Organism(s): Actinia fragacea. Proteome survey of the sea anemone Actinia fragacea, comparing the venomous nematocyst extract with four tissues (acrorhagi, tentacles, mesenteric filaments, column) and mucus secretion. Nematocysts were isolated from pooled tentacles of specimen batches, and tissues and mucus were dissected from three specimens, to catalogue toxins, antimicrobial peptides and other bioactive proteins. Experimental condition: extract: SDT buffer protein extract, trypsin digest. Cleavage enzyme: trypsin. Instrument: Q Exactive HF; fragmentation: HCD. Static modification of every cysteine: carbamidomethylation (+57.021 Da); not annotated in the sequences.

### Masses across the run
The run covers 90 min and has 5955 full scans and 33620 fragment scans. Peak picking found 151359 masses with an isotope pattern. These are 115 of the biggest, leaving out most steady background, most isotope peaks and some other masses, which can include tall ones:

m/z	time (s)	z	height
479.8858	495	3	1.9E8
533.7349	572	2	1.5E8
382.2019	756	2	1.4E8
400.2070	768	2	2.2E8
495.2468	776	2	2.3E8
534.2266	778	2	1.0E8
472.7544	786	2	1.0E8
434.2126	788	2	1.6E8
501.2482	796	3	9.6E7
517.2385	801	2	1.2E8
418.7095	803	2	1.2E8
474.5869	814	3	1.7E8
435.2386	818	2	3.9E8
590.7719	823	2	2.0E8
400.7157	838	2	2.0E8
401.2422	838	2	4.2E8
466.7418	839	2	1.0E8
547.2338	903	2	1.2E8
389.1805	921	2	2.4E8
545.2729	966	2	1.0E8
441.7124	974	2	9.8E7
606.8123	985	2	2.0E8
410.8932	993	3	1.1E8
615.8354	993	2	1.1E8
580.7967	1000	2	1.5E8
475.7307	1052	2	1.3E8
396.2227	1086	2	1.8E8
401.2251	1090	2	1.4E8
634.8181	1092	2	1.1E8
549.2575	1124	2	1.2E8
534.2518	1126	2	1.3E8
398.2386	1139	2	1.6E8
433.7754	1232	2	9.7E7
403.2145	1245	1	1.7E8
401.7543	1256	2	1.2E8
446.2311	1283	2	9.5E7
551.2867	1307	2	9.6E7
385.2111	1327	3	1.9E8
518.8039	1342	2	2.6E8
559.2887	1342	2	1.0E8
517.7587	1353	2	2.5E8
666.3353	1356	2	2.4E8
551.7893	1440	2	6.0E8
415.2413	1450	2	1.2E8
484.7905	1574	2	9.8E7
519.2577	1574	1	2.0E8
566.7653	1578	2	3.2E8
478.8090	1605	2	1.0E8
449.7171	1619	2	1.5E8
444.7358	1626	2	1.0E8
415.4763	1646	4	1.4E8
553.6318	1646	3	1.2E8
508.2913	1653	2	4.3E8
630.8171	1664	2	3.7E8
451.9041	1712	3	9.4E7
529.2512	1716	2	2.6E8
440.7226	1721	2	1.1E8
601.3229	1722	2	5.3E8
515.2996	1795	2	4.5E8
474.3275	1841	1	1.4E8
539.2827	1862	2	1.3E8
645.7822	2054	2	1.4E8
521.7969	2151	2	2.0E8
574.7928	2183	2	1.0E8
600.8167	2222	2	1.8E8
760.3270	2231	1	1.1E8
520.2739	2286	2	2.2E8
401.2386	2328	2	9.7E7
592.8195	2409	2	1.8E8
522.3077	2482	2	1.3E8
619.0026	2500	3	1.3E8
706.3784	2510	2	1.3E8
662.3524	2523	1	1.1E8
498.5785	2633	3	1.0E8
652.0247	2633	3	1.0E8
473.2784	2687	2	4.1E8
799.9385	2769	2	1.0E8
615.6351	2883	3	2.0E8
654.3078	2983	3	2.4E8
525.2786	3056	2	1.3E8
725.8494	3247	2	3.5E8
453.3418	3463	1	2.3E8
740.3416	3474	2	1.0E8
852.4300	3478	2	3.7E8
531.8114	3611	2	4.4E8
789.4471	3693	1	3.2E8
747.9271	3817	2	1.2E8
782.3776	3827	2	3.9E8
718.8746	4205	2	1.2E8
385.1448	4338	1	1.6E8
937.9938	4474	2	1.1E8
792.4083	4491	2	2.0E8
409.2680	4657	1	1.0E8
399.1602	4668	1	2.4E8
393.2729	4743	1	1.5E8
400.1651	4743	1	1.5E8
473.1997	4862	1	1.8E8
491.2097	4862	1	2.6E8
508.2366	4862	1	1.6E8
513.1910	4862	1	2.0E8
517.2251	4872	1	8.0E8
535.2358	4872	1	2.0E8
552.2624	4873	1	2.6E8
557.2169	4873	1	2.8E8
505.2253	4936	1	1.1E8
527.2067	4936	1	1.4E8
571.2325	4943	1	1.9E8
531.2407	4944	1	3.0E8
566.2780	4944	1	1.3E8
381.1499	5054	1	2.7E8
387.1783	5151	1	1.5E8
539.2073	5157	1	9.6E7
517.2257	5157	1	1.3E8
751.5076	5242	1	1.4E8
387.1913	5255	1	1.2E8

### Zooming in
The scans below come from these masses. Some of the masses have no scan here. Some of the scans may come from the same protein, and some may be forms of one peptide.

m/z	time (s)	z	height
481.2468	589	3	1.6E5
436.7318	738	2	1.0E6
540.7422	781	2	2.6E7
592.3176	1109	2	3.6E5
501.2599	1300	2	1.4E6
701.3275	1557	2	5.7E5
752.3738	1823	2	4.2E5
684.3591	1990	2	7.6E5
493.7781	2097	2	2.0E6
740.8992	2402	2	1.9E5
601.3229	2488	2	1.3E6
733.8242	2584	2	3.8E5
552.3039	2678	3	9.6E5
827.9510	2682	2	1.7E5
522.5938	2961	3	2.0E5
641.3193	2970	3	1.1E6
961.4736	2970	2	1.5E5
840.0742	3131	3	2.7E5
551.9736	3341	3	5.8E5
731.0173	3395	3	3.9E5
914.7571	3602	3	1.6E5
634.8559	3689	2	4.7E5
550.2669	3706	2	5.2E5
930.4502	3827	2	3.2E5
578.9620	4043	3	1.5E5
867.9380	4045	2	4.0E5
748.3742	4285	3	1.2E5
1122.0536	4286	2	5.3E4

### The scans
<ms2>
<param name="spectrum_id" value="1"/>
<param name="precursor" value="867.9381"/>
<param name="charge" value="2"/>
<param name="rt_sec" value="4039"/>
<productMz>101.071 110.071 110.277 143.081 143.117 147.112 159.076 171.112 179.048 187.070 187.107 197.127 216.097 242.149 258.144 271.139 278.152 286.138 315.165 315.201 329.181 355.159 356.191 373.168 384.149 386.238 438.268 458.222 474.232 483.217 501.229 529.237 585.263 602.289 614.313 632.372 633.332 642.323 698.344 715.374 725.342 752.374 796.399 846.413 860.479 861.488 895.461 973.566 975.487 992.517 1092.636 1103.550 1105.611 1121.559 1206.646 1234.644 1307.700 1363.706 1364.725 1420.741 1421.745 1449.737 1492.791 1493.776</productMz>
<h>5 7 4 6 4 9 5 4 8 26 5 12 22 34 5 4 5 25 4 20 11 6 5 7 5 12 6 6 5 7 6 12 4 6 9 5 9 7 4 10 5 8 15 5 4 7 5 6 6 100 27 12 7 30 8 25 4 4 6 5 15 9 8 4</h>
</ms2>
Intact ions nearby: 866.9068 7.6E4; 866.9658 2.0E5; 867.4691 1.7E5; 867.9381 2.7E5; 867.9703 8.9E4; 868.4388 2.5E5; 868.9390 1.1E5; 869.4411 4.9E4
Fragment annotation: 147.112 -> y(1) | 278.152 -> y(2) | 633.332 -> y(5) | 796.399 -> y(6) | 895.461 -> y(7) | 992.517 -> y(8) | 1121.559 -> y(9) | 1234.644 -> y(10) | 1449.737 -> y(12) | 187.070 -> b(2) | 286.138 -> b(3) | 373.168 -> b(4) | 501.229 -> b(5) | 614.313 -> b(6) | 975.487 -> y(8)-NH3 | 1103.550 -> y(9)-H2O | 355.159 -> b(4)-H2O | 483.217 -> b(5)-H2O | 725.342 -> b(7)-H2O | 159.076 -> a(2) | 258.144 -> a(3) | 143.117 -> int. AV-CO | 171.112 -> int. AV | 187.107 -> int. VS | 197.127 -> int. PV | 216.097 -> int. SQ | 315.165 -> int. VSQ | 329.181 -> int. SQL | 356.191 -> int. NQL | 458.222 -> int. SQLE | 474.232 -> int. PVYN | 602.289 -> int. PVYNQ | 715.374 -> int. PVYNQL | 101.071 -> Q immonium
Shortlist: {"DAVSQLEPVYNQLMK": "confident"}
Source protein: Nesprin-1-like (LOC116308019, A0A6P8J3K3, Actinia tenebrosa)
Probably co-isolated: AAVAGGTTMIIDFVAPAK, charge 2, m/z 866.97; its peaks: 143.081 -> b(2) | 242.149 -> b(3) | 315.201 -> y(3) | 386.238 -> y(4) | 632.372 -> y(6) | 860.479 -> y(8) | 973.566 -> y(9) | 1420.741 -> y(14)

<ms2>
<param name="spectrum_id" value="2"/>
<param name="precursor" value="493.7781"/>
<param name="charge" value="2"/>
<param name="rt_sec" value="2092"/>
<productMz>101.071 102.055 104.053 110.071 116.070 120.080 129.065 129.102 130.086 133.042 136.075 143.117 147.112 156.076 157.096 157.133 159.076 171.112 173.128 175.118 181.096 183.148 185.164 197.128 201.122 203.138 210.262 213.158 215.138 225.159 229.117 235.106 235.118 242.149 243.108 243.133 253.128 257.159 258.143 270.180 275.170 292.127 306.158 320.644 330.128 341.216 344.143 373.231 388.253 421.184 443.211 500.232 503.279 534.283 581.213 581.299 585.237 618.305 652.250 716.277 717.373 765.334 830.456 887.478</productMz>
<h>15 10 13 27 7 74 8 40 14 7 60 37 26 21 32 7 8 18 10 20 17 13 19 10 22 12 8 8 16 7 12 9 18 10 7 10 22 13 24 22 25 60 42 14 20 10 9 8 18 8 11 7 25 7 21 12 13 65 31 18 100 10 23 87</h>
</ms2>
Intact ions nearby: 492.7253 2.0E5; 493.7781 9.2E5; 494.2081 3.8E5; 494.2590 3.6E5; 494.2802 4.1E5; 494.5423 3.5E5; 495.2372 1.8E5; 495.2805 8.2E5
Fragment annotation: 147.112 -> y(1) | 275.170 -> y(2) | 388.253 -> y(3) | 503.279 -> y(4) | 618.305 -> y(5) | 717.373 -> y(6) | 830.456 -> y(7) | 887.478 -> y(8) | 157.096 -> b(2) | 270.180 -> b(3) | 130.086 -> y(1)-NH3 | 257.159 -> y(2)-H2O | 258.143 -> y(2)-NH3 | 129.102 -> a(2) | 330.128 -> int. VDD | 344.143 -> int. DDL | 443.211 -> int. IVDD | 101.071 -> Q immonium
Shortlist: {"VGIVDDLQK": "confident"}
Source protein: Nesprin-1-like (LOC116308019, A0A6P8J3K3, Actinia tenebrosa)

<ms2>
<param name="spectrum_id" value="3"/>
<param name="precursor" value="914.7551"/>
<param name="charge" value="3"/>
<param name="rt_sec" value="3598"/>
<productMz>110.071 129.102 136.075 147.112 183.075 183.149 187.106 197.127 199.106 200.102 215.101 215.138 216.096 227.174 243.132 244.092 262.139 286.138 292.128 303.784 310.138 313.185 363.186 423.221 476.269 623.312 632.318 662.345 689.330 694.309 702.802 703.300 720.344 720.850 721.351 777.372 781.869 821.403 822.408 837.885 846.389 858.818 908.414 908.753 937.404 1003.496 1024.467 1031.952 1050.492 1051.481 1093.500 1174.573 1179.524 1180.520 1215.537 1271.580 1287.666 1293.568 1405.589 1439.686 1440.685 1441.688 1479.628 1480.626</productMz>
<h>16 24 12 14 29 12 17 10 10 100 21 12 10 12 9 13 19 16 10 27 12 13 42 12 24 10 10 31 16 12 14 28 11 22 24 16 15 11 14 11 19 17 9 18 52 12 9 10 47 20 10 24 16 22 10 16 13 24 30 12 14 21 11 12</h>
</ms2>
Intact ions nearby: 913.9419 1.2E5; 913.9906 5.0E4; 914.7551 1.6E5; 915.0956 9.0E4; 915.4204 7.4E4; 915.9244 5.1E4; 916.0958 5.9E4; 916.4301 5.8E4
Fragment annotation: 147.112 -> y(1) | 262.139 -> y(2) | 363.186 -> y(3) | 476.269 -> y(4) | 662.345 -> y(5) | 777.372 -> y(6) | 937.404 -> y(7) | 1050.492 -> y(8) | 1179.524 -> y(9) | 1293.568 -> y(10) | 1479.628 -> y(12) | 1024.467 -> y(17)^2+ | 1271.580 -> y(21)^2+ | 200.102 -> b(2) | 313.185 -> b(3) | 694.309 -> b(6) | 822.408 -> b(7) | 689.330 -> b(12)^2+ | 781.869 -> b(14)^2+ | 846.389 -> b(15)^2+ | 129.102 -> y(1)-H2O | 183.075 -> b(2)-NH3 | 837.885 -> b(15)-NH3^2+ | 1031.952 -> b(18)-NH3^2+ | 908.414 -> precursor-H2O^3+ | 908.753 -> precursor-NH3^3+ | 197.127 -> int. TL-H2O | 199.106 -> int. PT | 215.138 -> int. TL | 216.096 -> int. NE-CO | 243.132 -> int. LE | 244.092 -> int. NE | 110.071 -> H immonium | 1180.520 -> y(9) isotope | 1480.626 -> y(12) isotope
Shortlist: {"AQLEDHKPTLEDANELCDWLTDK isolated at M+1": "confident"}
Source protein: Nesprin-1-like (LOC116308019, A0A6P8J3K3, Actinia tenebrosa)

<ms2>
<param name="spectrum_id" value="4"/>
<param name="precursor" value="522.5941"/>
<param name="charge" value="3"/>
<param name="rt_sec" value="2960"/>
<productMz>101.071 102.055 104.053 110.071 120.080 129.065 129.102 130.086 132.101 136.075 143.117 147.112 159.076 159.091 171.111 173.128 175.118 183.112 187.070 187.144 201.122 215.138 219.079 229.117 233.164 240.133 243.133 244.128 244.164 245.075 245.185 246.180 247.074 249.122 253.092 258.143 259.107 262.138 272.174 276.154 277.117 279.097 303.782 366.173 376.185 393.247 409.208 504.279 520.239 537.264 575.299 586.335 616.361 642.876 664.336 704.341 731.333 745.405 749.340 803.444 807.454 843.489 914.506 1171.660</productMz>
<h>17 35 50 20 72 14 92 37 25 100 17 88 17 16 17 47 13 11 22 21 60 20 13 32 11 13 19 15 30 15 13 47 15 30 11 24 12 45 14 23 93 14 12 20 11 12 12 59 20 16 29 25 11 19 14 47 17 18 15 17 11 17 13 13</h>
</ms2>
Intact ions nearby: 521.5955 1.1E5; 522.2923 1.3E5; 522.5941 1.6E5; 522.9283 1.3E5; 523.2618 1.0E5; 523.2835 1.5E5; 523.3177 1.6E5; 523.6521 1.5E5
Fragment annotation: 147.112 -> y(1) | 276.154 -> y(2) | 575.299 -> y(5) | 704.341 -> y(6) | 244.128 -> b(2) | 520.239 -> b(4) | 749.340 -> b(6) | 129.102 -> y(1)-H2O | 130.086 -> y(1)-NH3 | 258.143 -> y(2)-H2O | 731.333 -> b(6)-H2O | 366.173 -> b(6)-H2O^2+ | 101.071 -> Q immonium | 102.055 -> E immonium | 120.080 -> F immonium
Shortlist: {"KDEFQTLEADIEK": "confident"}
Source protein: Nesprin-1-like (LOC116308019, A0A6P8J3K3, Actinia tenebrosa)

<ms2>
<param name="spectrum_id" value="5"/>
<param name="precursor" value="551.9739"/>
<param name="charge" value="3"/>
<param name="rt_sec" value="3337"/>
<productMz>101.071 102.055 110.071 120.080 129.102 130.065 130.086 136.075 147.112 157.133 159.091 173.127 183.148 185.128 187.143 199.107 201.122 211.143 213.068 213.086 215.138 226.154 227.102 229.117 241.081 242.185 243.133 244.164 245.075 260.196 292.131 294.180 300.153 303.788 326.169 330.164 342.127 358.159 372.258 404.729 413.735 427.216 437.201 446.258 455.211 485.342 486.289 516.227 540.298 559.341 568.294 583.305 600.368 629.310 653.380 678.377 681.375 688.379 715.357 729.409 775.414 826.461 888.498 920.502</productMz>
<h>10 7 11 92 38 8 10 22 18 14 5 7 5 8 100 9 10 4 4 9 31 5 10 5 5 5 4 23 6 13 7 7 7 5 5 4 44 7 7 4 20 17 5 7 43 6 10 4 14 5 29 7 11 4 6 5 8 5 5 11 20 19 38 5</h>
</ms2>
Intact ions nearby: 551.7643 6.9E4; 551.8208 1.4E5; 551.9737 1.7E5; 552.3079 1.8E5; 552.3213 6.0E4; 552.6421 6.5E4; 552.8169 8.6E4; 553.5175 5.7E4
Fragment annotation: 147.112 -> y(1) | 244.164 -> y(2) | 372.258 -> y(3) | 485.342 -> y(4) | 600.368 -> y(5) | 729.409 -> y(6) | 826.461 -> y(7) | 413.735 -> y(7)^2+ | 211.143 -> b(2) | 326.169 -> b(3) | 455.211 -> b(4) | 568.294 -> b(5) | 681.375 -> b(6) | 129.102 -> y(1)-H2O | 130.086 -> y(1)-NH3 | 226.154 -> y(2)-H2O | 404.729 -> y(7)-H2O^2+ | 437.201 -> b(4)-H2O | 183.148 -> a(2) | 427.216 -> a(4) | 540.298 -> a(5) | 653.380 -> a(6) | 342.127 -> int. PDE | 358.159 -> int. DEI | 583.305 -> int. PEDIK | 715.357 -> int. PDEILF | 102.055 -> E immonium | 120.080 -> F immonium
Shortlist: {"LPDEILFPEDIKPK": "confident"}
Source protein: Nesprin-1-like (LOC116308019, A0A6P8J3K3, Actinia tenebrosa)

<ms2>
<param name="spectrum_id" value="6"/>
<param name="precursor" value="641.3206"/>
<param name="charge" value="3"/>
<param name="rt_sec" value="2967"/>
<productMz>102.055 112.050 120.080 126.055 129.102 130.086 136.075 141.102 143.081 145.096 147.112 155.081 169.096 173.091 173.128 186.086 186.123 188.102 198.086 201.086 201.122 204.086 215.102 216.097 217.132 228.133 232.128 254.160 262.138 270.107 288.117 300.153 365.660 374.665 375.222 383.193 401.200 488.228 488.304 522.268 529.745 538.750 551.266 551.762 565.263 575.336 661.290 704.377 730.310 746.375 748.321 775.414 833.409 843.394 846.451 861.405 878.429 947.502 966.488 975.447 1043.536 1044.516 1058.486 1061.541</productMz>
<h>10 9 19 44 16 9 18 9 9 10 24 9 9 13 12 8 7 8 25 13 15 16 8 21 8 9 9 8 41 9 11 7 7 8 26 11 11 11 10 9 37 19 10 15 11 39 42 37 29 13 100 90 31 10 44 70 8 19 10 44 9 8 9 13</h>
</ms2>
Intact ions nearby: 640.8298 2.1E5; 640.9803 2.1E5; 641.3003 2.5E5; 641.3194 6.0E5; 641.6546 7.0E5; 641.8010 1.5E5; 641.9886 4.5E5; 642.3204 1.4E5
Fragment annotation: 147.112 -> y(1) | 262.138 -> y(2) | 375.222 -> y(3) | 488.304 -> y(4) | 575.336 -> y(5) | 704.377 -> y(6) | 775.414 -> y(7) | 846.451 -> y(8) | 947.502 -> y(9) | 1061.541 -> y(10) | 254.160 -> b(2) | 661.290 -> b(5) | 748.321 -> b(6) | 374.665 -> b(6)^2+ | 861.405 -> b(7) | 975.447 -> b(8) | 488.228 -> b(8)^2+ | 538.750 -> b(9)^2+ | 129.102 -> y(1)-H2O | 130.086 -> y(1)-NH3 | 1043.536 -> y(10)-H2O | 1044.516 -> y(10)-NH3 | 522.268 -> y(10)-H2O^2+ | 730.310 -> b(6)-H2O | 365.660 -> b(6)-H2O^2+ | 843.394 -> b(7)-H2O | 1058.486 -> b(9)-H2O | 529.745 -> b(9)-H2O^2+ | 565.263 -> b(10)-H2O^2+ | 833.409 -> a(7) | 143.081 -> int. AA | 145.096 -> int. TA-CO | 155.081 -> int. TA-H2O | 173.091 -> int. TA | 173.128 -> int. SL-CO | 188.102 -> int. NT-CO | 198.086 -> int. NT-H2O | 201.086 -> int. AE | 201.122 -> int. SL | 216.097 -> int. NT | 228.133 -> int. LN | 270.107 -> int. AES-H2O | 288.117 -> int. AES | 401.200 -> int. AESL | 102.055 -> E immonium | 136.075 -> Y immonium
Shortlist: {"RPEYDSLNTAAESLIDK": "confident"}
Source protein: Nesprin-1-like (LOC116308019, A0A6P8J3K3, Actinia tenebrosa)

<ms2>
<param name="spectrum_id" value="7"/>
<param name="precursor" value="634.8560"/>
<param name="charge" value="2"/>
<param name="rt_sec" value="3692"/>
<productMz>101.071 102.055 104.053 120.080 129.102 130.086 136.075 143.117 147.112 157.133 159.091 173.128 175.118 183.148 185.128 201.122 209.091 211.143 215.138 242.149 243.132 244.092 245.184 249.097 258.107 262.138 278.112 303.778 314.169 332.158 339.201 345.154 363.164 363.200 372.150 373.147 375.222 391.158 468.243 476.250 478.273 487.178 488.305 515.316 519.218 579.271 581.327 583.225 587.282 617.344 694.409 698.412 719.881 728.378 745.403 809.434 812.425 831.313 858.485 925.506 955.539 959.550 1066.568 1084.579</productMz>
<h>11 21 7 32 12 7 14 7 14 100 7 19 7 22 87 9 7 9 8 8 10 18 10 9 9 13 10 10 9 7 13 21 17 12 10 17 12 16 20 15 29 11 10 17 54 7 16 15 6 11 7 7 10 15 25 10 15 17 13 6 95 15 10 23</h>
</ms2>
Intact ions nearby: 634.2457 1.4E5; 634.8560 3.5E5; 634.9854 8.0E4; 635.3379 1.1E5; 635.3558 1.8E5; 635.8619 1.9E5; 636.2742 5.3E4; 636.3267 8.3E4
Fragment annotation: 147.112 -> y(1) | 262.138 -> y(2) | 375.222 -> y(3) | 488.305 -> y(4) | 617.344 -> y(5) | 745.403 -> y(6) | 858.485 -> y(7) | 955.539 -> y(8) | 478.273 -> y(8)^2+ | 1084.579 -> y(9) | 185.128 -> b(2) | 314.169 -> b(3) | 129.102 -> y(1)-H2O | 130.086 -> y(1)-NH3 | 728.378 -> y(6)-NH3 | 1066.568 -> y(9)-H2O | 157.133 -> a(2) | 183.148 -> int. PI-CO | 211.143 -> int. PI | 215.138 -> int. LE-CO | 242.149 -> int. IQ | 243.132 -> int. LE | 258.107 -> int. QE | 339.201 -> int. PIQ | 468.243 -> int. EPIQ | 581.327 -> int. PIQEL | 694.409 -> int. PIQELL | 101.071 -> Q immonium | 102.055 -> E immonium
Shortlist: {"ALEPIQELLDK": "confident"}
Source protein: Nesprin-1-like (LOC116308019, A0A6P8J3K3, Actinia tenebrosa)

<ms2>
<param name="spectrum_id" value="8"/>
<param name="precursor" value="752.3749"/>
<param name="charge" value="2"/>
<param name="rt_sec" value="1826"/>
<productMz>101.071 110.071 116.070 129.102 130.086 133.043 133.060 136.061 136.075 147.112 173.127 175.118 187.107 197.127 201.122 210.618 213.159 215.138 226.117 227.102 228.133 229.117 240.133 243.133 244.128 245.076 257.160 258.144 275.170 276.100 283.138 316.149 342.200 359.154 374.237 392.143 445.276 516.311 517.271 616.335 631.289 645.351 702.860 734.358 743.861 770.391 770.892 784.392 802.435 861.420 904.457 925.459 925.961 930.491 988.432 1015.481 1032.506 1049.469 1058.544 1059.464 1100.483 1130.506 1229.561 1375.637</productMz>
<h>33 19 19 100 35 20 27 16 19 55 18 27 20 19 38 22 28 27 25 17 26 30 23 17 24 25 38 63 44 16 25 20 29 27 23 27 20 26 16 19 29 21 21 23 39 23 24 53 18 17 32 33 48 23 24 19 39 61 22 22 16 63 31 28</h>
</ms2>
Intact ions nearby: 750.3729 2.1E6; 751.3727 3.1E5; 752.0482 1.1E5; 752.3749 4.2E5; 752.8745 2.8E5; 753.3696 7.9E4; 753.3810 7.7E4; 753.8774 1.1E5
Fragment annotation: 147.112 -> y(1) | 275.170 -> y(2) | 374.237 -> y(3) | 445.276 -> y(4) | 516.311 -> y(5) | 645.351 -> y(6) | 904.457 -> y(8) | 1032.506 -> y(9) | 1375.637 -> y(12) | 244.128 -> b(2) | 359.154 -> b(3) | 988.432 -> b(8) | 1059.464 -> b(9) | 1130.506 -> b(10) | 1229.561 -> b(11) | 129.102 -> y(1)-H2O | 130.086 -> y(1)-NH3 | 257.160 -> y(2)-H2O | 258.144 -> y(2)-NH3 | 1015.481 -> y(9)-NH3 | 226.117 -> b(2)-H2O | 227.102 -> b(2)-NH3 | 743.861 -> precursor-NH3^2+ | 101.071 -> Q immonium | 133.043 -> C(cam) immonium
Shortlist: {"KDDIQCVEAAVQK": "confident"}
Source protein: Nesprin-1-like (LOC116308019, A0A6P8J3K3, Actinia tenebrosa)

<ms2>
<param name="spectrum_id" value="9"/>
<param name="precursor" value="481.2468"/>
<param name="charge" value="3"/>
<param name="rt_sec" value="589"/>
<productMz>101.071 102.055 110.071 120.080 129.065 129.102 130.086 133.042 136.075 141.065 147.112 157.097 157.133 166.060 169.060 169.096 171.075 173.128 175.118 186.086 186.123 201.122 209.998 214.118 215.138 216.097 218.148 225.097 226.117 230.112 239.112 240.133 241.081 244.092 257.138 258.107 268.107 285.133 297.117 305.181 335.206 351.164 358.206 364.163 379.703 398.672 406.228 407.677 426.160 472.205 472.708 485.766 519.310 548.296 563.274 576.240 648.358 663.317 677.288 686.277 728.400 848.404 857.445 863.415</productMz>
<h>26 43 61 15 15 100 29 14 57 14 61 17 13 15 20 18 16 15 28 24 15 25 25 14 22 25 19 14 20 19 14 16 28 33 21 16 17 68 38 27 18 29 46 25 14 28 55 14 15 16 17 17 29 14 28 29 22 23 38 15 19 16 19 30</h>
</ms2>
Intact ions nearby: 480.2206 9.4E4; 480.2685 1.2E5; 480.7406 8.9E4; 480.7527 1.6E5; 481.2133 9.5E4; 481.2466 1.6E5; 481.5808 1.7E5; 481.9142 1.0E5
Fragment annotation: 147.112 -> y(1) | 358.206 -> y(3) | 728.400 -> y(6) | 857.445 -> y(7) | 485.766 -> y(8)^2+ | 214.118 -> b(2) | 472.205 -> b(4) | 129.102 -> y(1)-H2O | 130.086 -> y(1)-NH3 | 663.317 -> y(11)-NH3^2+ | 186.123 -> a(2) | 101.071 -> Q immonium | 102.055 -> E immonium
Shortlist: {"VNEELEQNKPNK": "confident"}
Source protein: Nesprin-1-like (LOC116308019, A0A6P8J3K3, Actinia tenebrosa)

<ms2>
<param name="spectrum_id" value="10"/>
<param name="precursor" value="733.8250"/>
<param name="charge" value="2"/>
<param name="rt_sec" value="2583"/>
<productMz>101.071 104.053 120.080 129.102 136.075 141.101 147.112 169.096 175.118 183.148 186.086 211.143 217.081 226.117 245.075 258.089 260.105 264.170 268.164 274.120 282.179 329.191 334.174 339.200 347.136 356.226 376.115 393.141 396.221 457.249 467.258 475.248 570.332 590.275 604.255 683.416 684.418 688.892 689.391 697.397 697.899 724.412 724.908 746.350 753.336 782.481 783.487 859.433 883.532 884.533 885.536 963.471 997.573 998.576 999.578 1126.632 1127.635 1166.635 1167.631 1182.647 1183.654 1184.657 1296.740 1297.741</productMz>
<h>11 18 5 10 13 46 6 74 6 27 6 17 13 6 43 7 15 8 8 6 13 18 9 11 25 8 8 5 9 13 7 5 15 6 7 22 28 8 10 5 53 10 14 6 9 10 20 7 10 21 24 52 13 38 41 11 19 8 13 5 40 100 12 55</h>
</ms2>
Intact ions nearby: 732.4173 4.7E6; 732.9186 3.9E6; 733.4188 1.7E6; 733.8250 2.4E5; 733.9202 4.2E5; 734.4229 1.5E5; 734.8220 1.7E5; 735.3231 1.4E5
Fragment annotation: 147.112 -> y(1) | 475.248 -> y(4) | 590.275 -> y(5) | 753.336 -> y(6) | 963.471 -> y(8) | 245.075 -> b(2) | 376.115 -> b(3) | 129.102 -> y(1)-H2O | 217.081 -> a(2) | 101.071 -> Q immonium | 104.053 -> M immonium | 136.075 -> Y immonium
Shortlist: {"DEMQPLYDDVNK": "probable"}
Source protein: Nesprin-1-like (LOC116308019, A0A6P8J3K3, Actinia tenebrosa)

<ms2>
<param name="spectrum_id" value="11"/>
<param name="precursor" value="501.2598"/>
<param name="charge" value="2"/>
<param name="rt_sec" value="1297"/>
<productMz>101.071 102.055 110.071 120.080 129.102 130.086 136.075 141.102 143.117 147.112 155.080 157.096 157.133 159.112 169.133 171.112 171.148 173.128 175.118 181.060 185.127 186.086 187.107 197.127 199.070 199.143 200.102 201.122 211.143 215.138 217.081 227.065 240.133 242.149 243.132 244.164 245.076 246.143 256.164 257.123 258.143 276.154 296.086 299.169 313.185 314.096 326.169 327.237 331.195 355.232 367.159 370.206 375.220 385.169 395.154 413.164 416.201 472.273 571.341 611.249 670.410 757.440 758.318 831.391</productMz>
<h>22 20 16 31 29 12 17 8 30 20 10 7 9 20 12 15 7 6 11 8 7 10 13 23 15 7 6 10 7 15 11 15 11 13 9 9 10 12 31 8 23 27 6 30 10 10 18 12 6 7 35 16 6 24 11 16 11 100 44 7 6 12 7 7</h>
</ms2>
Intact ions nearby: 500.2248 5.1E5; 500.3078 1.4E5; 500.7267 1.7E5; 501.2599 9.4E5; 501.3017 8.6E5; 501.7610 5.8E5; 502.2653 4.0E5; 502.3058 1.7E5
Fragment annotation: 147.112 -> y(1) | 276.154 -> y(2) | 375.220 -> y(3) | 472.273 -> y(4) | 571.341 -> y(5) | 670.410 -> y(6) | 757.440 -> y(7) | 245.076 -> b(2) | 129.102 -> y(1)-H2O | 130.086 -> y(1)-NH3 | 258.143 -> y(2)-H2O | 227.065 -> b(2)-H2O | 314.096 -> b(3)-H2O | 413.164 -> b(4)-H2O | 102.055 -> a(1) | 217.081 -> a(2) | 326.169 -> int. PVE
Shortlist: {"EDSVVPVEK": "confident"}
Source protein: Nesprin-1-like (LOC116308019, A0A6P8J3K3, Actinia tenebrosa)

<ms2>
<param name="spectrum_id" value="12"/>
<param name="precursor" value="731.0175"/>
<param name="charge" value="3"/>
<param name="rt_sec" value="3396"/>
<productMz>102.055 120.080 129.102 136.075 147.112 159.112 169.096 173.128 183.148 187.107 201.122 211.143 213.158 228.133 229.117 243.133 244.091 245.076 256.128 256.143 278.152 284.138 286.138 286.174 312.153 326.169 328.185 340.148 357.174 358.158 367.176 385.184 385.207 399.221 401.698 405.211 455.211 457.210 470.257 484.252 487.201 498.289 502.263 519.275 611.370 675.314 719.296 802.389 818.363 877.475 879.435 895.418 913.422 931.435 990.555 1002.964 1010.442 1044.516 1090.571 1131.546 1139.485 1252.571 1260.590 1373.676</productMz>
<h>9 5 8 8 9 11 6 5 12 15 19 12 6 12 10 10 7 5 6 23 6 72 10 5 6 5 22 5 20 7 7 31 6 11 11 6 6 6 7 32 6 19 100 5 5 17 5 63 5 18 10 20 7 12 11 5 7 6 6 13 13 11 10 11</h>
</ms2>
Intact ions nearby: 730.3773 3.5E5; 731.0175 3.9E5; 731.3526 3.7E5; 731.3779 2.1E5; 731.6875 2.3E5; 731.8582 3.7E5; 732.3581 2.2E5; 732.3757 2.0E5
Fragment annotation: 147.112 -> y(1) | 519.275 -> y(4) | 802.389 -> y(7) | 401.698 -> y(7)^2+ | 931.435 -> y(8) | 1044.516 -> y(9) | 1131.546 -> y(10) | 1373.676 -> y(12) | 879.435 -> y(16)^2+ | 1002.964 -> y(18)^2+ | 187.107 -> b(2) | 719.296 -> b(7) | 818.363 -> b(8) | 1260.590 -> b(12) | 129.102 -> y(1)-H2O | 913.422 -> y(8)-H2O | 457.210 -> y(8)-H2O^2+ | 169.096 -> b(2)-H2O | 256.128 -> b(3)-H2O | 159.112 -> a(2) | 286.138 -> int. GLD | 328.185 -> int. LDV | 385.207 -> int. GLDV | 102.055 -> E immonium
Shortlist: {"VSSCGLDVLESLEPGEEKDK": "confident"}
Source protein: Nesprin-1-like (LOC116308019, A0A6P8J3K3, Actinia tenebrosa)
Probably co-isolated: LPIEDPYLEDMK, charge 2, m/z 731.86; its peaks: 211.143 -> b(2) | 278.152 -> y(2) | 895.418 -> y(7) | 1010.442 -> y(8) | 1139.485 -> y(9) | 1252.571 -> y(10)

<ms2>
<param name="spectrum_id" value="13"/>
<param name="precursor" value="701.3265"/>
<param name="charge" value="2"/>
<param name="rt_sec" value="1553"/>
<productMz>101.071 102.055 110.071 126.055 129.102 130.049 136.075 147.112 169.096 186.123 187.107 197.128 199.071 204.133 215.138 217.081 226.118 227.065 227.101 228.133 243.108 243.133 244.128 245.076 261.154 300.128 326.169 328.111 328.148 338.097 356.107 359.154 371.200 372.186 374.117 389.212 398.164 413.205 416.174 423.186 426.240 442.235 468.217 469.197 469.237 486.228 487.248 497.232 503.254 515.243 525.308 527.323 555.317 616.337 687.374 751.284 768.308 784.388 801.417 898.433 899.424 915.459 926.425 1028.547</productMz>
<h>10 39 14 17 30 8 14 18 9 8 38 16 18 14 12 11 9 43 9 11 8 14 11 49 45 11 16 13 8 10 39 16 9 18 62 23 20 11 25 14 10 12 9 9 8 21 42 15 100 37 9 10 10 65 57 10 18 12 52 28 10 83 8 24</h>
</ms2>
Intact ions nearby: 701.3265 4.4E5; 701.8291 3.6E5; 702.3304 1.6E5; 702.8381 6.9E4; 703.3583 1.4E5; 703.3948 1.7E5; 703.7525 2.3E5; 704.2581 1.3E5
Fragment annotation: 147.112 -> y(1) | 204.133 -> y(2) | 261.154 -> y(3) | 389.212 -> y(4) | 503.254 -> y(5) | 616.337 -> y(6) | 687.374 -> y(7) | 801.417 -> y(8) | 915.459 -> y(9) | 1028.547 -> y(10) | 245.076 -> b(2) | 374.117 -> b(3) | 129.102 -> y(1)-H2O | 186.123 -> y(2)-H2O | 187.107 -> y(2)-NH3 | 244.128 -> y(3)-NH3 | 371.200 -> y(4)-H2O | 372.186 -> y(4)-NH3 | 486.228 -> y(5)-NH3 | 784.388 -> y(8)-NH3 | 898.433 -> y(9)-NH3 | 227.065 -> b(2)-H2O | 356.107 -> b(3)-H2O | 768.308 -> b(7)-H2O | 102.055 -> a(1) | 217.081 -> a(2) | 215.138 -> int. EL-CO | 228.133 -> int. LN | 243.108 -> int. NQ | 243.133 -> int. EL | 300.128 -> int. NNA | 101.071 -> Q immonium
Shortlist: {"EDELNNAINQGGK": "probable"}
Source protein: Nesprin-1-like (LOC116308019, A0A6P8J3K3, Actinia tenebrosa)

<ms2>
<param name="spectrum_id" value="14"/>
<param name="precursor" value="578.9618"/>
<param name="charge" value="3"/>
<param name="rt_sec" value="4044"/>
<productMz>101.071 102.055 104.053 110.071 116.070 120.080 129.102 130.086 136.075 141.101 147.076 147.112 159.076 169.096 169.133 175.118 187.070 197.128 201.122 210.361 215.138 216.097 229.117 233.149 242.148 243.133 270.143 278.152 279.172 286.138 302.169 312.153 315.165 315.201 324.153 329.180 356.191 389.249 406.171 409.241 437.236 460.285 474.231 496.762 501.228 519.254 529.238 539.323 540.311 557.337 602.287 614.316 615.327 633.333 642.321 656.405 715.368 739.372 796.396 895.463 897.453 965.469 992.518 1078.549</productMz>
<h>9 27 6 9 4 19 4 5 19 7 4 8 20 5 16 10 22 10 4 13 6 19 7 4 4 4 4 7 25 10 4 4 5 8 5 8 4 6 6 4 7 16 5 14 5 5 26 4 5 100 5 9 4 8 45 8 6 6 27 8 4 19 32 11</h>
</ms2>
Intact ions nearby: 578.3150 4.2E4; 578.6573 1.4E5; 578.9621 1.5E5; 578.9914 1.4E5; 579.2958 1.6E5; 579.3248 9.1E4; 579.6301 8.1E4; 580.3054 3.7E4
The same neutral mass as scan 1, at another charge and at about the same time. Shared peaks include that scan's b(5), b(6), y(1), y(2), y(5), y(6), y(7) and y(8).
Fragment annotation: 147.112 -> y(1) | 278.152 -> y(2) | 633.333 -> y(5) | 796.396 -> y(6) | 895.463 -> y(7) | 992.518 -> y(8) | 496.762 -> y(8)^2+ | 187.070 -> b(2) | 286.138 -> b(3) | 501.228 -> b(5) | 614.316 -> b(6) | 129.102 -> y(1)-H2O | 130.086 -> y(1)-NH3 | 159.076 -> a(2) | 315.165 -> int. VSQ | 329.180 -> int. SQL | 356.191 -> int. NQL | 406.171 -> int. YNQ | 474.231 -> int. PVYN | 519.254 -> int. YNQL | 602.287 -> int. PVYNQ | 715.368 -> int. PVYNQL | 101.071 -> Q immonium | 102.055 -> E immonium | 104.053 -> M immonium | 136.075 -> Y immonium
Shortlist: {"DAVSQLEPVYNQLMK": "confident"}
Source protein: Nesprin-1-like (LOC116308019, A0A6P8J3K3, Actinia tenebrosa)

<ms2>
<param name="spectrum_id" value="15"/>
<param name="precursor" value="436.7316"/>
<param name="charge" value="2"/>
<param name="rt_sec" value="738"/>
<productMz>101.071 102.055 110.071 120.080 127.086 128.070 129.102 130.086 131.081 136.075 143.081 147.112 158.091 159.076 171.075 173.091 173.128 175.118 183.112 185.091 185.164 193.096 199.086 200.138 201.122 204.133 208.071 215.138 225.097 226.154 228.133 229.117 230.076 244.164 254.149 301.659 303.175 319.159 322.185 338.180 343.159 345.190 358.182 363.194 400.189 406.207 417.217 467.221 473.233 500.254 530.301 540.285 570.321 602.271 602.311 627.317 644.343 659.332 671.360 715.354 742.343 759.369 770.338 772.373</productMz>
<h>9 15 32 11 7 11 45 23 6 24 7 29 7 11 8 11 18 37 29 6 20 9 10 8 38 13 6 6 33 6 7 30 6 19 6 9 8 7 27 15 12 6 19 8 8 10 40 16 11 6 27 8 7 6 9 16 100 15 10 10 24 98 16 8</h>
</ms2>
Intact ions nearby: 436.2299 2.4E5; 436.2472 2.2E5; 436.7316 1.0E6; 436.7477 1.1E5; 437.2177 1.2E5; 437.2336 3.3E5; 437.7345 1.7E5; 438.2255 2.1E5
Fragment annotation: 175.118 -> y(1) | 303.175 -> y(2) | 417.217 -> y(3) | 530.301 -> y(4) | 644.343 -> y(5) | 759.369 -> y(6) | 229.117 -> b(2) | 343.159 -> b(3) | 158.091 -> y(1)-NH3 | 400.189 -> y(3)-NH3 | 627.317 -> y(5)-NH3 | 742.343 -> y(6)-NH3 | 201.122 -> a(2) | 101.071 -> Q immonium
Shortlist: {"LDNLNQR": "confident"}
Source protein: Nesprin-1-like (LOC116308019, A0A6P8J3K3, Actinia tenebrosa)

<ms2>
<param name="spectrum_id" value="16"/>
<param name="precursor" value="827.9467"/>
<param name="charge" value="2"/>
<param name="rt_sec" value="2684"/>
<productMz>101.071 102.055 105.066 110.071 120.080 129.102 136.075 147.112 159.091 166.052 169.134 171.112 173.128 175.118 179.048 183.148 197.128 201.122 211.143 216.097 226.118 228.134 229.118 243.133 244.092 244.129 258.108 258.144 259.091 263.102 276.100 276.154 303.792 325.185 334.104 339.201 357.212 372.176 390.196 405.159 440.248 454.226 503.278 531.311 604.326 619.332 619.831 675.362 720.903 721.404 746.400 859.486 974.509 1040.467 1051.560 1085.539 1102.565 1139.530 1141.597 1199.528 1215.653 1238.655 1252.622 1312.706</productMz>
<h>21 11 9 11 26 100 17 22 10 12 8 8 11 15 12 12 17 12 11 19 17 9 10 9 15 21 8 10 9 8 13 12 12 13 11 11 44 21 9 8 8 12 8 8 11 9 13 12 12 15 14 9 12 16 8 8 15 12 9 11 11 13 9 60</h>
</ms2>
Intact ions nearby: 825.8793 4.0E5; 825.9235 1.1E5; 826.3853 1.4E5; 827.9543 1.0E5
Fragment annotation: 147.112 -> y(1) | 276.154 -> y(2) | 390.196 -> y(3) | 503.278 -> y(4) | 604.326 -> y(5) | 675.362 -> y(6) | 746.400 -> y(7) | 859.486 -> y(8) | 974.509 -> y(9) | 1102.565 -> y(10) | 1215.653 -> y(11) | 1312.706 -> y(12) | 720.903 -> y(13)^2+ | 440.248 -> b(4) | 1051.560 -> b(10) | 129.102 -> y(1)-H2O | 258.144 -> y(2)-H2O | 1085.539 -> y(10)-NH3 | 325.185 -> b(3)-H2O | 226.118 -> int. AAT-H2O | 244.129 -> int. AAT | 339.201 -> int. PIQ | 357.212 -> int. IAAT | 454.226 -> int. PIQD | 101.071 -> Q immonium | 102.055 -> E immonium | 721.404 -> y(13)^2+ isotope
Shortlist: {"VDKPIQDIAATLNEK": "probable"}
Source protein: Nesprin-1-like (LOC116308019, A0A6P8J3K3, Actinia tenebrosa)

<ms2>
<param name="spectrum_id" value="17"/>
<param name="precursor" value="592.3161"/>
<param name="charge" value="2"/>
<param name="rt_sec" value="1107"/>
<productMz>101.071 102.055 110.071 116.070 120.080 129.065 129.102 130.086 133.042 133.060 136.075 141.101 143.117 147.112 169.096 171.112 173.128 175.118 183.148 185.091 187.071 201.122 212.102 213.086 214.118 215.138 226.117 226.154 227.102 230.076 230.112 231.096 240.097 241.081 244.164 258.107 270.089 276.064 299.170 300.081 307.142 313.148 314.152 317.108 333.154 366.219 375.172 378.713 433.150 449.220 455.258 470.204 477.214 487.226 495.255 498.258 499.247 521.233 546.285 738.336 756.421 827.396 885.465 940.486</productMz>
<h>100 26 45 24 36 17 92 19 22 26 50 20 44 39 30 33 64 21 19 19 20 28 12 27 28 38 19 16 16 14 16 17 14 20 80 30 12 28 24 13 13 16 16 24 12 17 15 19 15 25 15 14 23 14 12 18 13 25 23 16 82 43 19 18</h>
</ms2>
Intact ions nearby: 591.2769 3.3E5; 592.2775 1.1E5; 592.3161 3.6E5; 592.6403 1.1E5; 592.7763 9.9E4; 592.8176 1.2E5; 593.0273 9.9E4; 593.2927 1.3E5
Fragment annotation: 147.112 -> y(1) | 244.164 -> y(2) | 546.285 -> y(5) | 756.421 -> y(7) | 378.713 -> y(7)^2+ | 885.465 -> y(8) | 171.112 -> b(2) | 299.170 -> b(3) | 129.102 -> y(1)-H2O | 130.086 -> y(1)-NH3 | 226.154 -> y(2)-H2O | 498.258 -> y(9)-H2O^2+ | 143.117 -> a(2) | 313.148 -> int. TNP | 101.071 -> Q immonium | 102.055 -> E immonium
Shortlist: {"AVQEPISTNPK": "confident"}
Source protein: Nesprin-1-like (LOC116308019, A0A6P8J3K3, Actinia tenebrosa)

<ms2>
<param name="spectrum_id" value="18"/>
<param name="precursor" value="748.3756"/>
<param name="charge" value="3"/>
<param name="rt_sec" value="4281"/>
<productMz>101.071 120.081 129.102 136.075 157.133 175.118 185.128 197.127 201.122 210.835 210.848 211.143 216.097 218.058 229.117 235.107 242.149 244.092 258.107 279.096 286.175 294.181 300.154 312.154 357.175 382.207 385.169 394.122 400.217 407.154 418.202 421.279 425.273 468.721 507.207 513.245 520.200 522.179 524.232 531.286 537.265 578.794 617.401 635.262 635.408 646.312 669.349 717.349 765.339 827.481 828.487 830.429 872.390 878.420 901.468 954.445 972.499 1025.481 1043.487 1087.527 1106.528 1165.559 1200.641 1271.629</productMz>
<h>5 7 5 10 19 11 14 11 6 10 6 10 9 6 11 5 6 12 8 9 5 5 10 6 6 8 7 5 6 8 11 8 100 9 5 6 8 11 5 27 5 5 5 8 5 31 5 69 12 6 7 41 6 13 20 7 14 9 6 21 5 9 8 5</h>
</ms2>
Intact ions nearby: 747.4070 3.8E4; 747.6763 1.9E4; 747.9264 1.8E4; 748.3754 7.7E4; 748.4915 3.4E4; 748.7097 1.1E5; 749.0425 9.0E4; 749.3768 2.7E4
Fragment annotation: 175.118 -> y(1) | 418.202 -> y(3) | 531.286 -> y(4) | 646.312 -> y(5) | 717.349 -> y(6) | 830.429 -> y(7) | 901.468 -> y(8) | 972.499 -> y(9) | 1087.527 -> y(10) | 185.128 -> b(2) | 286.175 -> b(3) | 400.217 -> b(4) | 669.349 -> b(7) | 1043.487 -> b(11) | 382.207 -> b(4)-H2O | 954.445 -> b(10)-H2O | 1025.481 -> b(11)-H2O | 157.133 -> a(2) | 201.122 -> int. ID-CO | 216.097 -> int. TN | 229.117 -> int. ID | 244.092 -> int. NE | 258.107 -> int. DAA | 300.154 -> int. AID | 357.175 -> int. LNE | 385.169 -> int. PTAD
Shortlist: {"AITNPTADTSAIDAAIADLNER": "confident"}
Source protein: Nesprin-1-like (LOC116308019, A0A6P8J3K3, Actinia tenebrosa)

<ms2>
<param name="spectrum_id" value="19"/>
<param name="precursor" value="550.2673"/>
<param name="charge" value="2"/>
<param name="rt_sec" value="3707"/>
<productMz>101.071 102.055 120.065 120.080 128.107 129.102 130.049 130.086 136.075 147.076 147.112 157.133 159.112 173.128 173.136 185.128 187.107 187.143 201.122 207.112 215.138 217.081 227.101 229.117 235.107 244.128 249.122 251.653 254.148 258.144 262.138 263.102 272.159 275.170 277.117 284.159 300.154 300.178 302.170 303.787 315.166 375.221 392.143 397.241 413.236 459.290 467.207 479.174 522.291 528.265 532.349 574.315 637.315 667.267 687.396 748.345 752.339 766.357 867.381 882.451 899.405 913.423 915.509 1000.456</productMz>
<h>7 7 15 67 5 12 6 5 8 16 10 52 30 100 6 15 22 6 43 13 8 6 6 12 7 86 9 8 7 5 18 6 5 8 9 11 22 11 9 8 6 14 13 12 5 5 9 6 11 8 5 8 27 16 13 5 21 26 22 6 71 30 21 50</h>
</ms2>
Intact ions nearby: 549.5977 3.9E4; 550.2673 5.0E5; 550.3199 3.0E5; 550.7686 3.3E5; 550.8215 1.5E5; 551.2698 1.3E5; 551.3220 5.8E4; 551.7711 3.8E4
Fragment annotation: 147.112 -> y(1) | 262.138 -> y(2) | 375.221 -> y(3) | 522.291 -> y(4) | 637.315 -> y(5) | 766.357 -> y(6) | 913.423 -> y(7) | 1000.456 -> y(8) | 187.107 -> b(2) | 129.102 -> y(1)-H2O | 130.086 -> y(1)-NH3 | 244.128 -> y(2)-H2O | 748.345 -> y(6)-H2O | 159.112 -> a(2) | 392.143 -> int. FED | 479.174 -> int. SFED | 102.055 -> E immonium | 120.080 -> F immonium
Shortlist: {"VSFEDFLDK": "confident"}
Source protein: Nesprin-1-like (LOC116308019, A0A6P8J3K3, Actinia tenebrosa)

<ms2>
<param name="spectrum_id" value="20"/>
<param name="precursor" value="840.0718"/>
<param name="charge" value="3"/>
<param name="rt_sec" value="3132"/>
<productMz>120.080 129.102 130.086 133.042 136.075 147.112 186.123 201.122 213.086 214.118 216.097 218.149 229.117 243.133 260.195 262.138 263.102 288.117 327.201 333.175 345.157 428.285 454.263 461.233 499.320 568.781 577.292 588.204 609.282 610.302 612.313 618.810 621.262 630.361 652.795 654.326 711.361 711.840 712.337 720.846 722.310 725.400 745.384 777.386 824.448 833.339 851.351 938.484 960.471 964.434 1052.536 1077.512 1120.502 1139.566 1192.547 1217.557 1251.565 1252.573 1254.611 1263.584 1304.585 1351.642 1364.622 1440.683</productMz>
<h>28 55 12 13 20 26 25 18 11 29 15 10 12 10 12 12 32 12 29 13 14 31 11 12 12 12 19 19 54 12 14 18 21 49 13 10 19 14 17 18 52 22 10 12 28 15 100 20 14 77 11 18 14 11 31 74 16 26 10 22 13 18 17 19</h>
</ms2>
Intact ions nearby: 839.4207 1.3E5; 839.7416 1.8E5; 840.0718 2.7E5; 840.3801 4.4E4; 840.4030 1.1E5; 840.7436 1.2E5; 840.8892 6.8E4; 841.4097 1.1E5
Fragment annotation: no assignments
Shortlist: no confident match

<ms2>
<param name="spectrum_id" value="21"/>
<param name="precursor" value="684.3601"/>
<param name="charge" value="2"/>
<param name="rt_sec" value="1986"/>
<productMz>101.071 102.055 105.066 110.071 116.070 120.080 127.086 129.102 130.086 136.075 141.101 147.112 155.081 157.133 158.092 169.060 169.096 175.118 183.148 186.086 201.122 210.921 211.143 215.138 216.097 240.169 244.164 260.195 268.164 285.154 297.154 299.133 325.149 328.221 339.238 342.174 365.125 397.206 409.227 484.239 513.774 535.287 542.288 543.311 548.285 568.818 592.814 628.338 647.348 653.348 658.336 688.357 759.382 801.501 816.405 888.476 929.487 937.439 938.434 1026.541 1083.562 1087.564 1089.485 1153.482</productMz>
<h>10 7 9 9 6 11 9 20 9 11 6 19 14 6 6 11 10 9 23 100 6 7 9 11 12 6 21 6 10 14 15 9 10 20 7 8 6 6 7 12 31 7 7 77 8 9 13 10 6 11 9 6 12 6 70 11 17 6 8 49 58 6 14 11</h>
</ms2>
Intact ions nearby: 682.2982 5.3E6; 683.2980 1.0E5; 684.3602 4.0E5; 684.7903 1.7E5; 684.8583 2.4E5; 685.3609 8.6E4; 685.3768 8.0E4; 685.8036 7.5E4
Fragment annotation: 147.112 -> y(1) | 543.311 -> y(5) | 658.336 -> y(6) | 759.382 -> y(7) | 816.405 -> y(8) | 929.487 -> y(9) | 1026.541 -> y(10) | 513.774 -> y(10)^2+ | 1083.562 -> y(11) | 542.288 -> y(11)^2+ | 186.086 -> b(2) | 285.154 -> b(3) | 342.174 -> b(4) | 129.102 -> y(1)-H2O | 130.086 -> y(1)-NH3 | 169.060 -> b(2)-NH3 | 325.149 -> b(4)-NH3 | 535.287 -> b(6)-NH3 | 158.092 -> a(2) | 127.086 -> int. GP-CO | 155.081 -> int. GP | 183.148 -> int. PI-CO | 211.143 -> int. PI | 268.164 -> int. GPI | 397.206 -> int. PEAV | 484.239 -> int. PIGTD | 102.055 -> E immonium
Shortlist: {"ANVGPIGTDPEAVK": "confident"}
Source protein: Nesprin-1-like (LOC116308019, A0A6P8J3K3, Actinia tenebrosa)

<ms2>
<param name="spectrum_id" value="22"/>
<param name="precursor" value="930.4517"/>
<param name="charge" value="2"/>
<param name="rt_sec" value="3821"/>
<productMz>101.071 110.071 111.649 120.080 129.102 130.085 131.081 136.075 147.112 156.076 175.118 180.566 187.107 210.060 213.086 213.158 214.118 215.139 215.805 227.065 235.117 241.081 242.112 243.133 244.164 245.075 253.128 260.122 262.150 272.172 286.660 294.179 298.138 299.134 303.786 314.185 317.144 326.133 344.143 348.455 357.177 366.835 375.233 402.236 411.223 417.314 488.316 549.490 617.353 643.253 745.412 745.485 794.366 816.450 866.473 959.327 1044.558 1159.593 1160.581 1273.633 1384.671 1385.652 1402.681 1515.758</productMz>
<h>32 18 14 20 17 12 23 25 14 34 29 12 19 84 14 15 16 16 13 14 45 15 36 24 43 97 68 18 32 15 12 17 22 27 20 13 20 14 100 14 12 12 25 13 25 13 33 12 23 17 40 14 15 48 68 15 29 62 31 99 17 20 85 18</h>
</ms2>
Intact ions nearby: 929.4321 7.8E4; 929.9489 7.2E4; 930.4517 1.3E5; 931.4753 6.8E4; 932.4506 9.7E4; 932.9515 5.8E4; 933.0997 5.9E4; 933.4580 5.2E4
Fragment annotation: 175.118 -> y(1) | 262.150 -> y(2) | 375.233 -> y(3) | 488.316 -> y(4) | 617.353 -> y(5) | 745.412 -> y(6) | 816.450 -> y(7) | 1044.558 -> y(9) | 1159.593 -> y(10) | 1273.633 -> y(11) | 1402.681 -> y(12) | 1515.758 -> y(13) | 245.075 -> b(2) | 344.143 -> b(3) | 1384.671 -> y(12)-H2O | 1385.652 -> y(12)-NH3 | 227.065 -> b(2)-H2O | 326.133 -> b(3)-H2O | 213.158 -> int. VI | 215.139 -> int. IE-CO | 243.133 -> int. IE | 357.177 -> int. IEN | 101.071 -> Q immonium
Shortlist: {"EDVIENDDLAQELISR isolated at M+1": "confident"}
Source protein: Nesprin-1-like (LOC116308019, A0A6P8J3K3, Actinia tenebrosa)

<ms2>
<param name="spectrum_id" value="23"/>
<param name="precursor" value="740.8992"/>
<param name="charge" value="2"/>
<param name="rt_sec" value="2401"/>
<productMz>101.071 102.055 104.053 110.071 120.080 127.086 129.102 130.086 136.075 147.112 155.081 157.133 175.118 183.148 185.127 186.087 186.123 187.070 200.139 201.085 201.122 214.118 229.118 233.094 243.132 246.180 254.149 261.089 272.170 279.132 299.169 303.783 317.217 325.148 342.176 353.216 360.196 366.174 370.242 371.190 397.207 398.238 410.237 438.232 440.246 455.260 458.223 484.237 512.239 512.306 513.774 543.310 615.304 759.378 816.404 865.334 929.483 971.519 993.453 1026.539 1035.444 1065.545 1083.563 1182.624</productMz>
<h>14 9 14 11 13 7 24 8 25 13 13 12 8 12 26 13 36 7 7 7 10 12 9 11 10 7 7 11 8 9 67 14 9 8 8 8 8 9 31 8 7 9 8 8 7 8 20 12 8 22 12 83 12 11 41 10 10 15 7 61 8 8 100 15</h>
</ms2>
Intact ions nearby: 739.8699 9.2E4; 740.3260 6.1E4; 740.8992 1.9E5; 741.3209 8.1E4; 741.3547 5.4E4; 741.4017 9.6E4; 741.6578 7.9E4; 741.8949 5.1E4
Against scan 21, the neutral mass is about 113.08 Da heavier. Shared peaks include that scan's y(1), y(5), y(7), y(8), y(9), y(10), y(10)^2+ and y(11). Shifted by that mass: that scan's b(2) to 299.169 (b(3) here), b(3) to 398.238 (b(4) here), b(4) to 455.260 (b(5) here).
Fragment annotation: 147.112 -> y(1) | 246.180 -> y(2) | 317.217 -> y(3) | 543.310 -> y(5) | 759.378 -> y(7) | 816.404 -> y(8) | 929.483 -> y(9) | 1026.539 -> y(10) | 513.774 -> y(10)^2+ | 1083.563 -> y(11) | 1182.624 -> y(12) | 185.127 -> b(2) | 299.169 -> b(3) | 398.238 -> b(4) | 455.260 -> b(5) | 129.102 -> y(1)-H2O | 130.086 -> y(1)-NH3 | 371.190 -> y(7)-H2O^2+ | 1065.545 -> y(11)-H2O | 438.232 -> b(5)-NH3 | 157.133 -> a(2) | 370.242 -> a(4) | 127.086 -> int. GP-CO | 155.081 -> int. GP | 186.087 -> int. AN | 186.123 -> int. NV-CO | 201.085 -> int. EA | 214.118 -> int. NV | 254.149 -> int. VGP | 342.176 -> int. ANVG | 397.207 -> int. PEAV | 484.237 -> int. PIGTD | 102.055 -> E immonium
Shortlist: {"LANVGPIGTDPEAVK": "confident"}
Source protein: Nesprin-1-like (LOC116308019, A0A6P8J3K3, Actinia tenebrosa)

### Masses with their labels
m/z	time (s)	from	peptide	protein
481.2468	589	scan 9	VNEELEQNKPNK	Nesprin-1-like (A0A6P8J3K3)
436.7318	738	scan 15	LDNLNQR	Nesprin-1-like (A0A6P8J3K3)
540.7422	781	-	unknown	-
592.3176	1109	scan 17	AVQEPISTNPK	Nesprin-1-like (A0A6P8J3K3)
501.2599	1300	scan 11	EDSVVPVEK	Nesprin-1-like (A0A6P8J3K3)
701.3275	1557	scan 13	EDELNNAINQGGK	Nesprin-1-like (A0A6P8J3K3)
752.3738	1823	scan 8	KDDIQCVEAAVQK	Nesprin-1-like (A0A6P8J3K3)
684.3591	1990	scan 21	ANVGPIGTDPEAVK	Nesprin-1-like (A0A6P8J3K3)
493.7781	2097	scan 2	VGIVDDLQK	Nesprin-1-like (A0A6P8J3K3)
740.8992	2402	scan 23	LANVGPIGTDPEAVK	Nesprin-1-like (A0A6P8J3K3)
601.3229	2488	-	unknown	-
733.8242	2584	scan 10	DEMQPLYDDVNK	Nesprin-1-like (A0A6P8J3K3)
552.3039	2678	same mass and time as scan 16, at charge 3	VDKPIQDIAATLNEK	Nesprin-1-like (A0A6P8J3K3)
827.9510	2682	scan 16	VDKPIQDIAATLNEK	Nesprin-1-like (A0A6P8J3K3)
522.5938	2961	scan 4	KDEFQTLEADIEK	Nesprin-1-like (A0A6P8J3K3)
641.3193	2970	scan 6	RPEYDSLNTAAESLIDK	Nesprin-1-like (A0A6P8J3K3)
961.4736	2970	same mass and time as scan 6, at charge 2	RPEYDSLNTAAESLIDK	Nesprin-1-like (A0A6P8J3K3)
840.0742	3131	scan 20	unknown	-
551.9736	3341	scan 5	LPDEILFPEDIKPK	Nesprin-1-like (A0A6P8J3K3)
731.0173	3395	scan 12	VSSCGLDVLESLEPGEEKDK	Nesprin-1-like (A0A6P8J3K3)
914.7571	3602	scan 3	AQLEDHKPTLEDANELCDWLTDK isolated at M+1	Nesprin-1-like (A0A6P8J3K3)
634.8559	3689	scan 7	ALEPIQELLDK	Nesprin-1-like (A0A6P8J3K3)
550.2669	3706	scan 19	VSFEDFLDK	Nesprin-1-like (A0A6P8J3K3)
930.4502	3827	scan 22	EDVIENDDLAQELISR isolated at M+1	Nesprin-1-like (A0A6P8J3K3)
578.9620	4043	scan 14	DAVSQLEPVYNQLMK	Nesprin-1-like (A0A6P8J3K3)
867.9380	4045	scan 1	DAVSQLEPVYNQLMK	Nesprin-1-like (A0A6P8J3K3)
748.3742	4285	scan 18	AITNPTADTSAIDAAIADLNER	Nesprin-1-like (A0A6P8J3K3)
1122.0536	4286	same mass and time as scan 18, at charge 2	AITNPTADTSAIDAAIADLNER	Nesprin-1-like (A0A6P8J3K3)

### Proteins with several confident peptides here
- Scans 1, 2, 3, 4, 5, 6, 7, 8, 9, 10, 11, 12, 13, 14, 15, 16, 17, 18, 19, 21, 22 and 23: 21 peptides of Nesprin-1-like (LOC116308019, A0A6P8J3K3, Actinia tenebrosa). These scans cover residues 3206-3219, 6085-6097, 6366-6374, 6448-6462, 7398-7413, 7703-7713, 8394-8410, 8454-8466, 8730-8749, 9116-9124, 9157-9171, 9333-9341, 9901-9915, 9926-9948, 10215-10225, 10312-10324, 10514-10520, 10775-10786, 10807-10818 and 10932-10953 of its 13081 residues.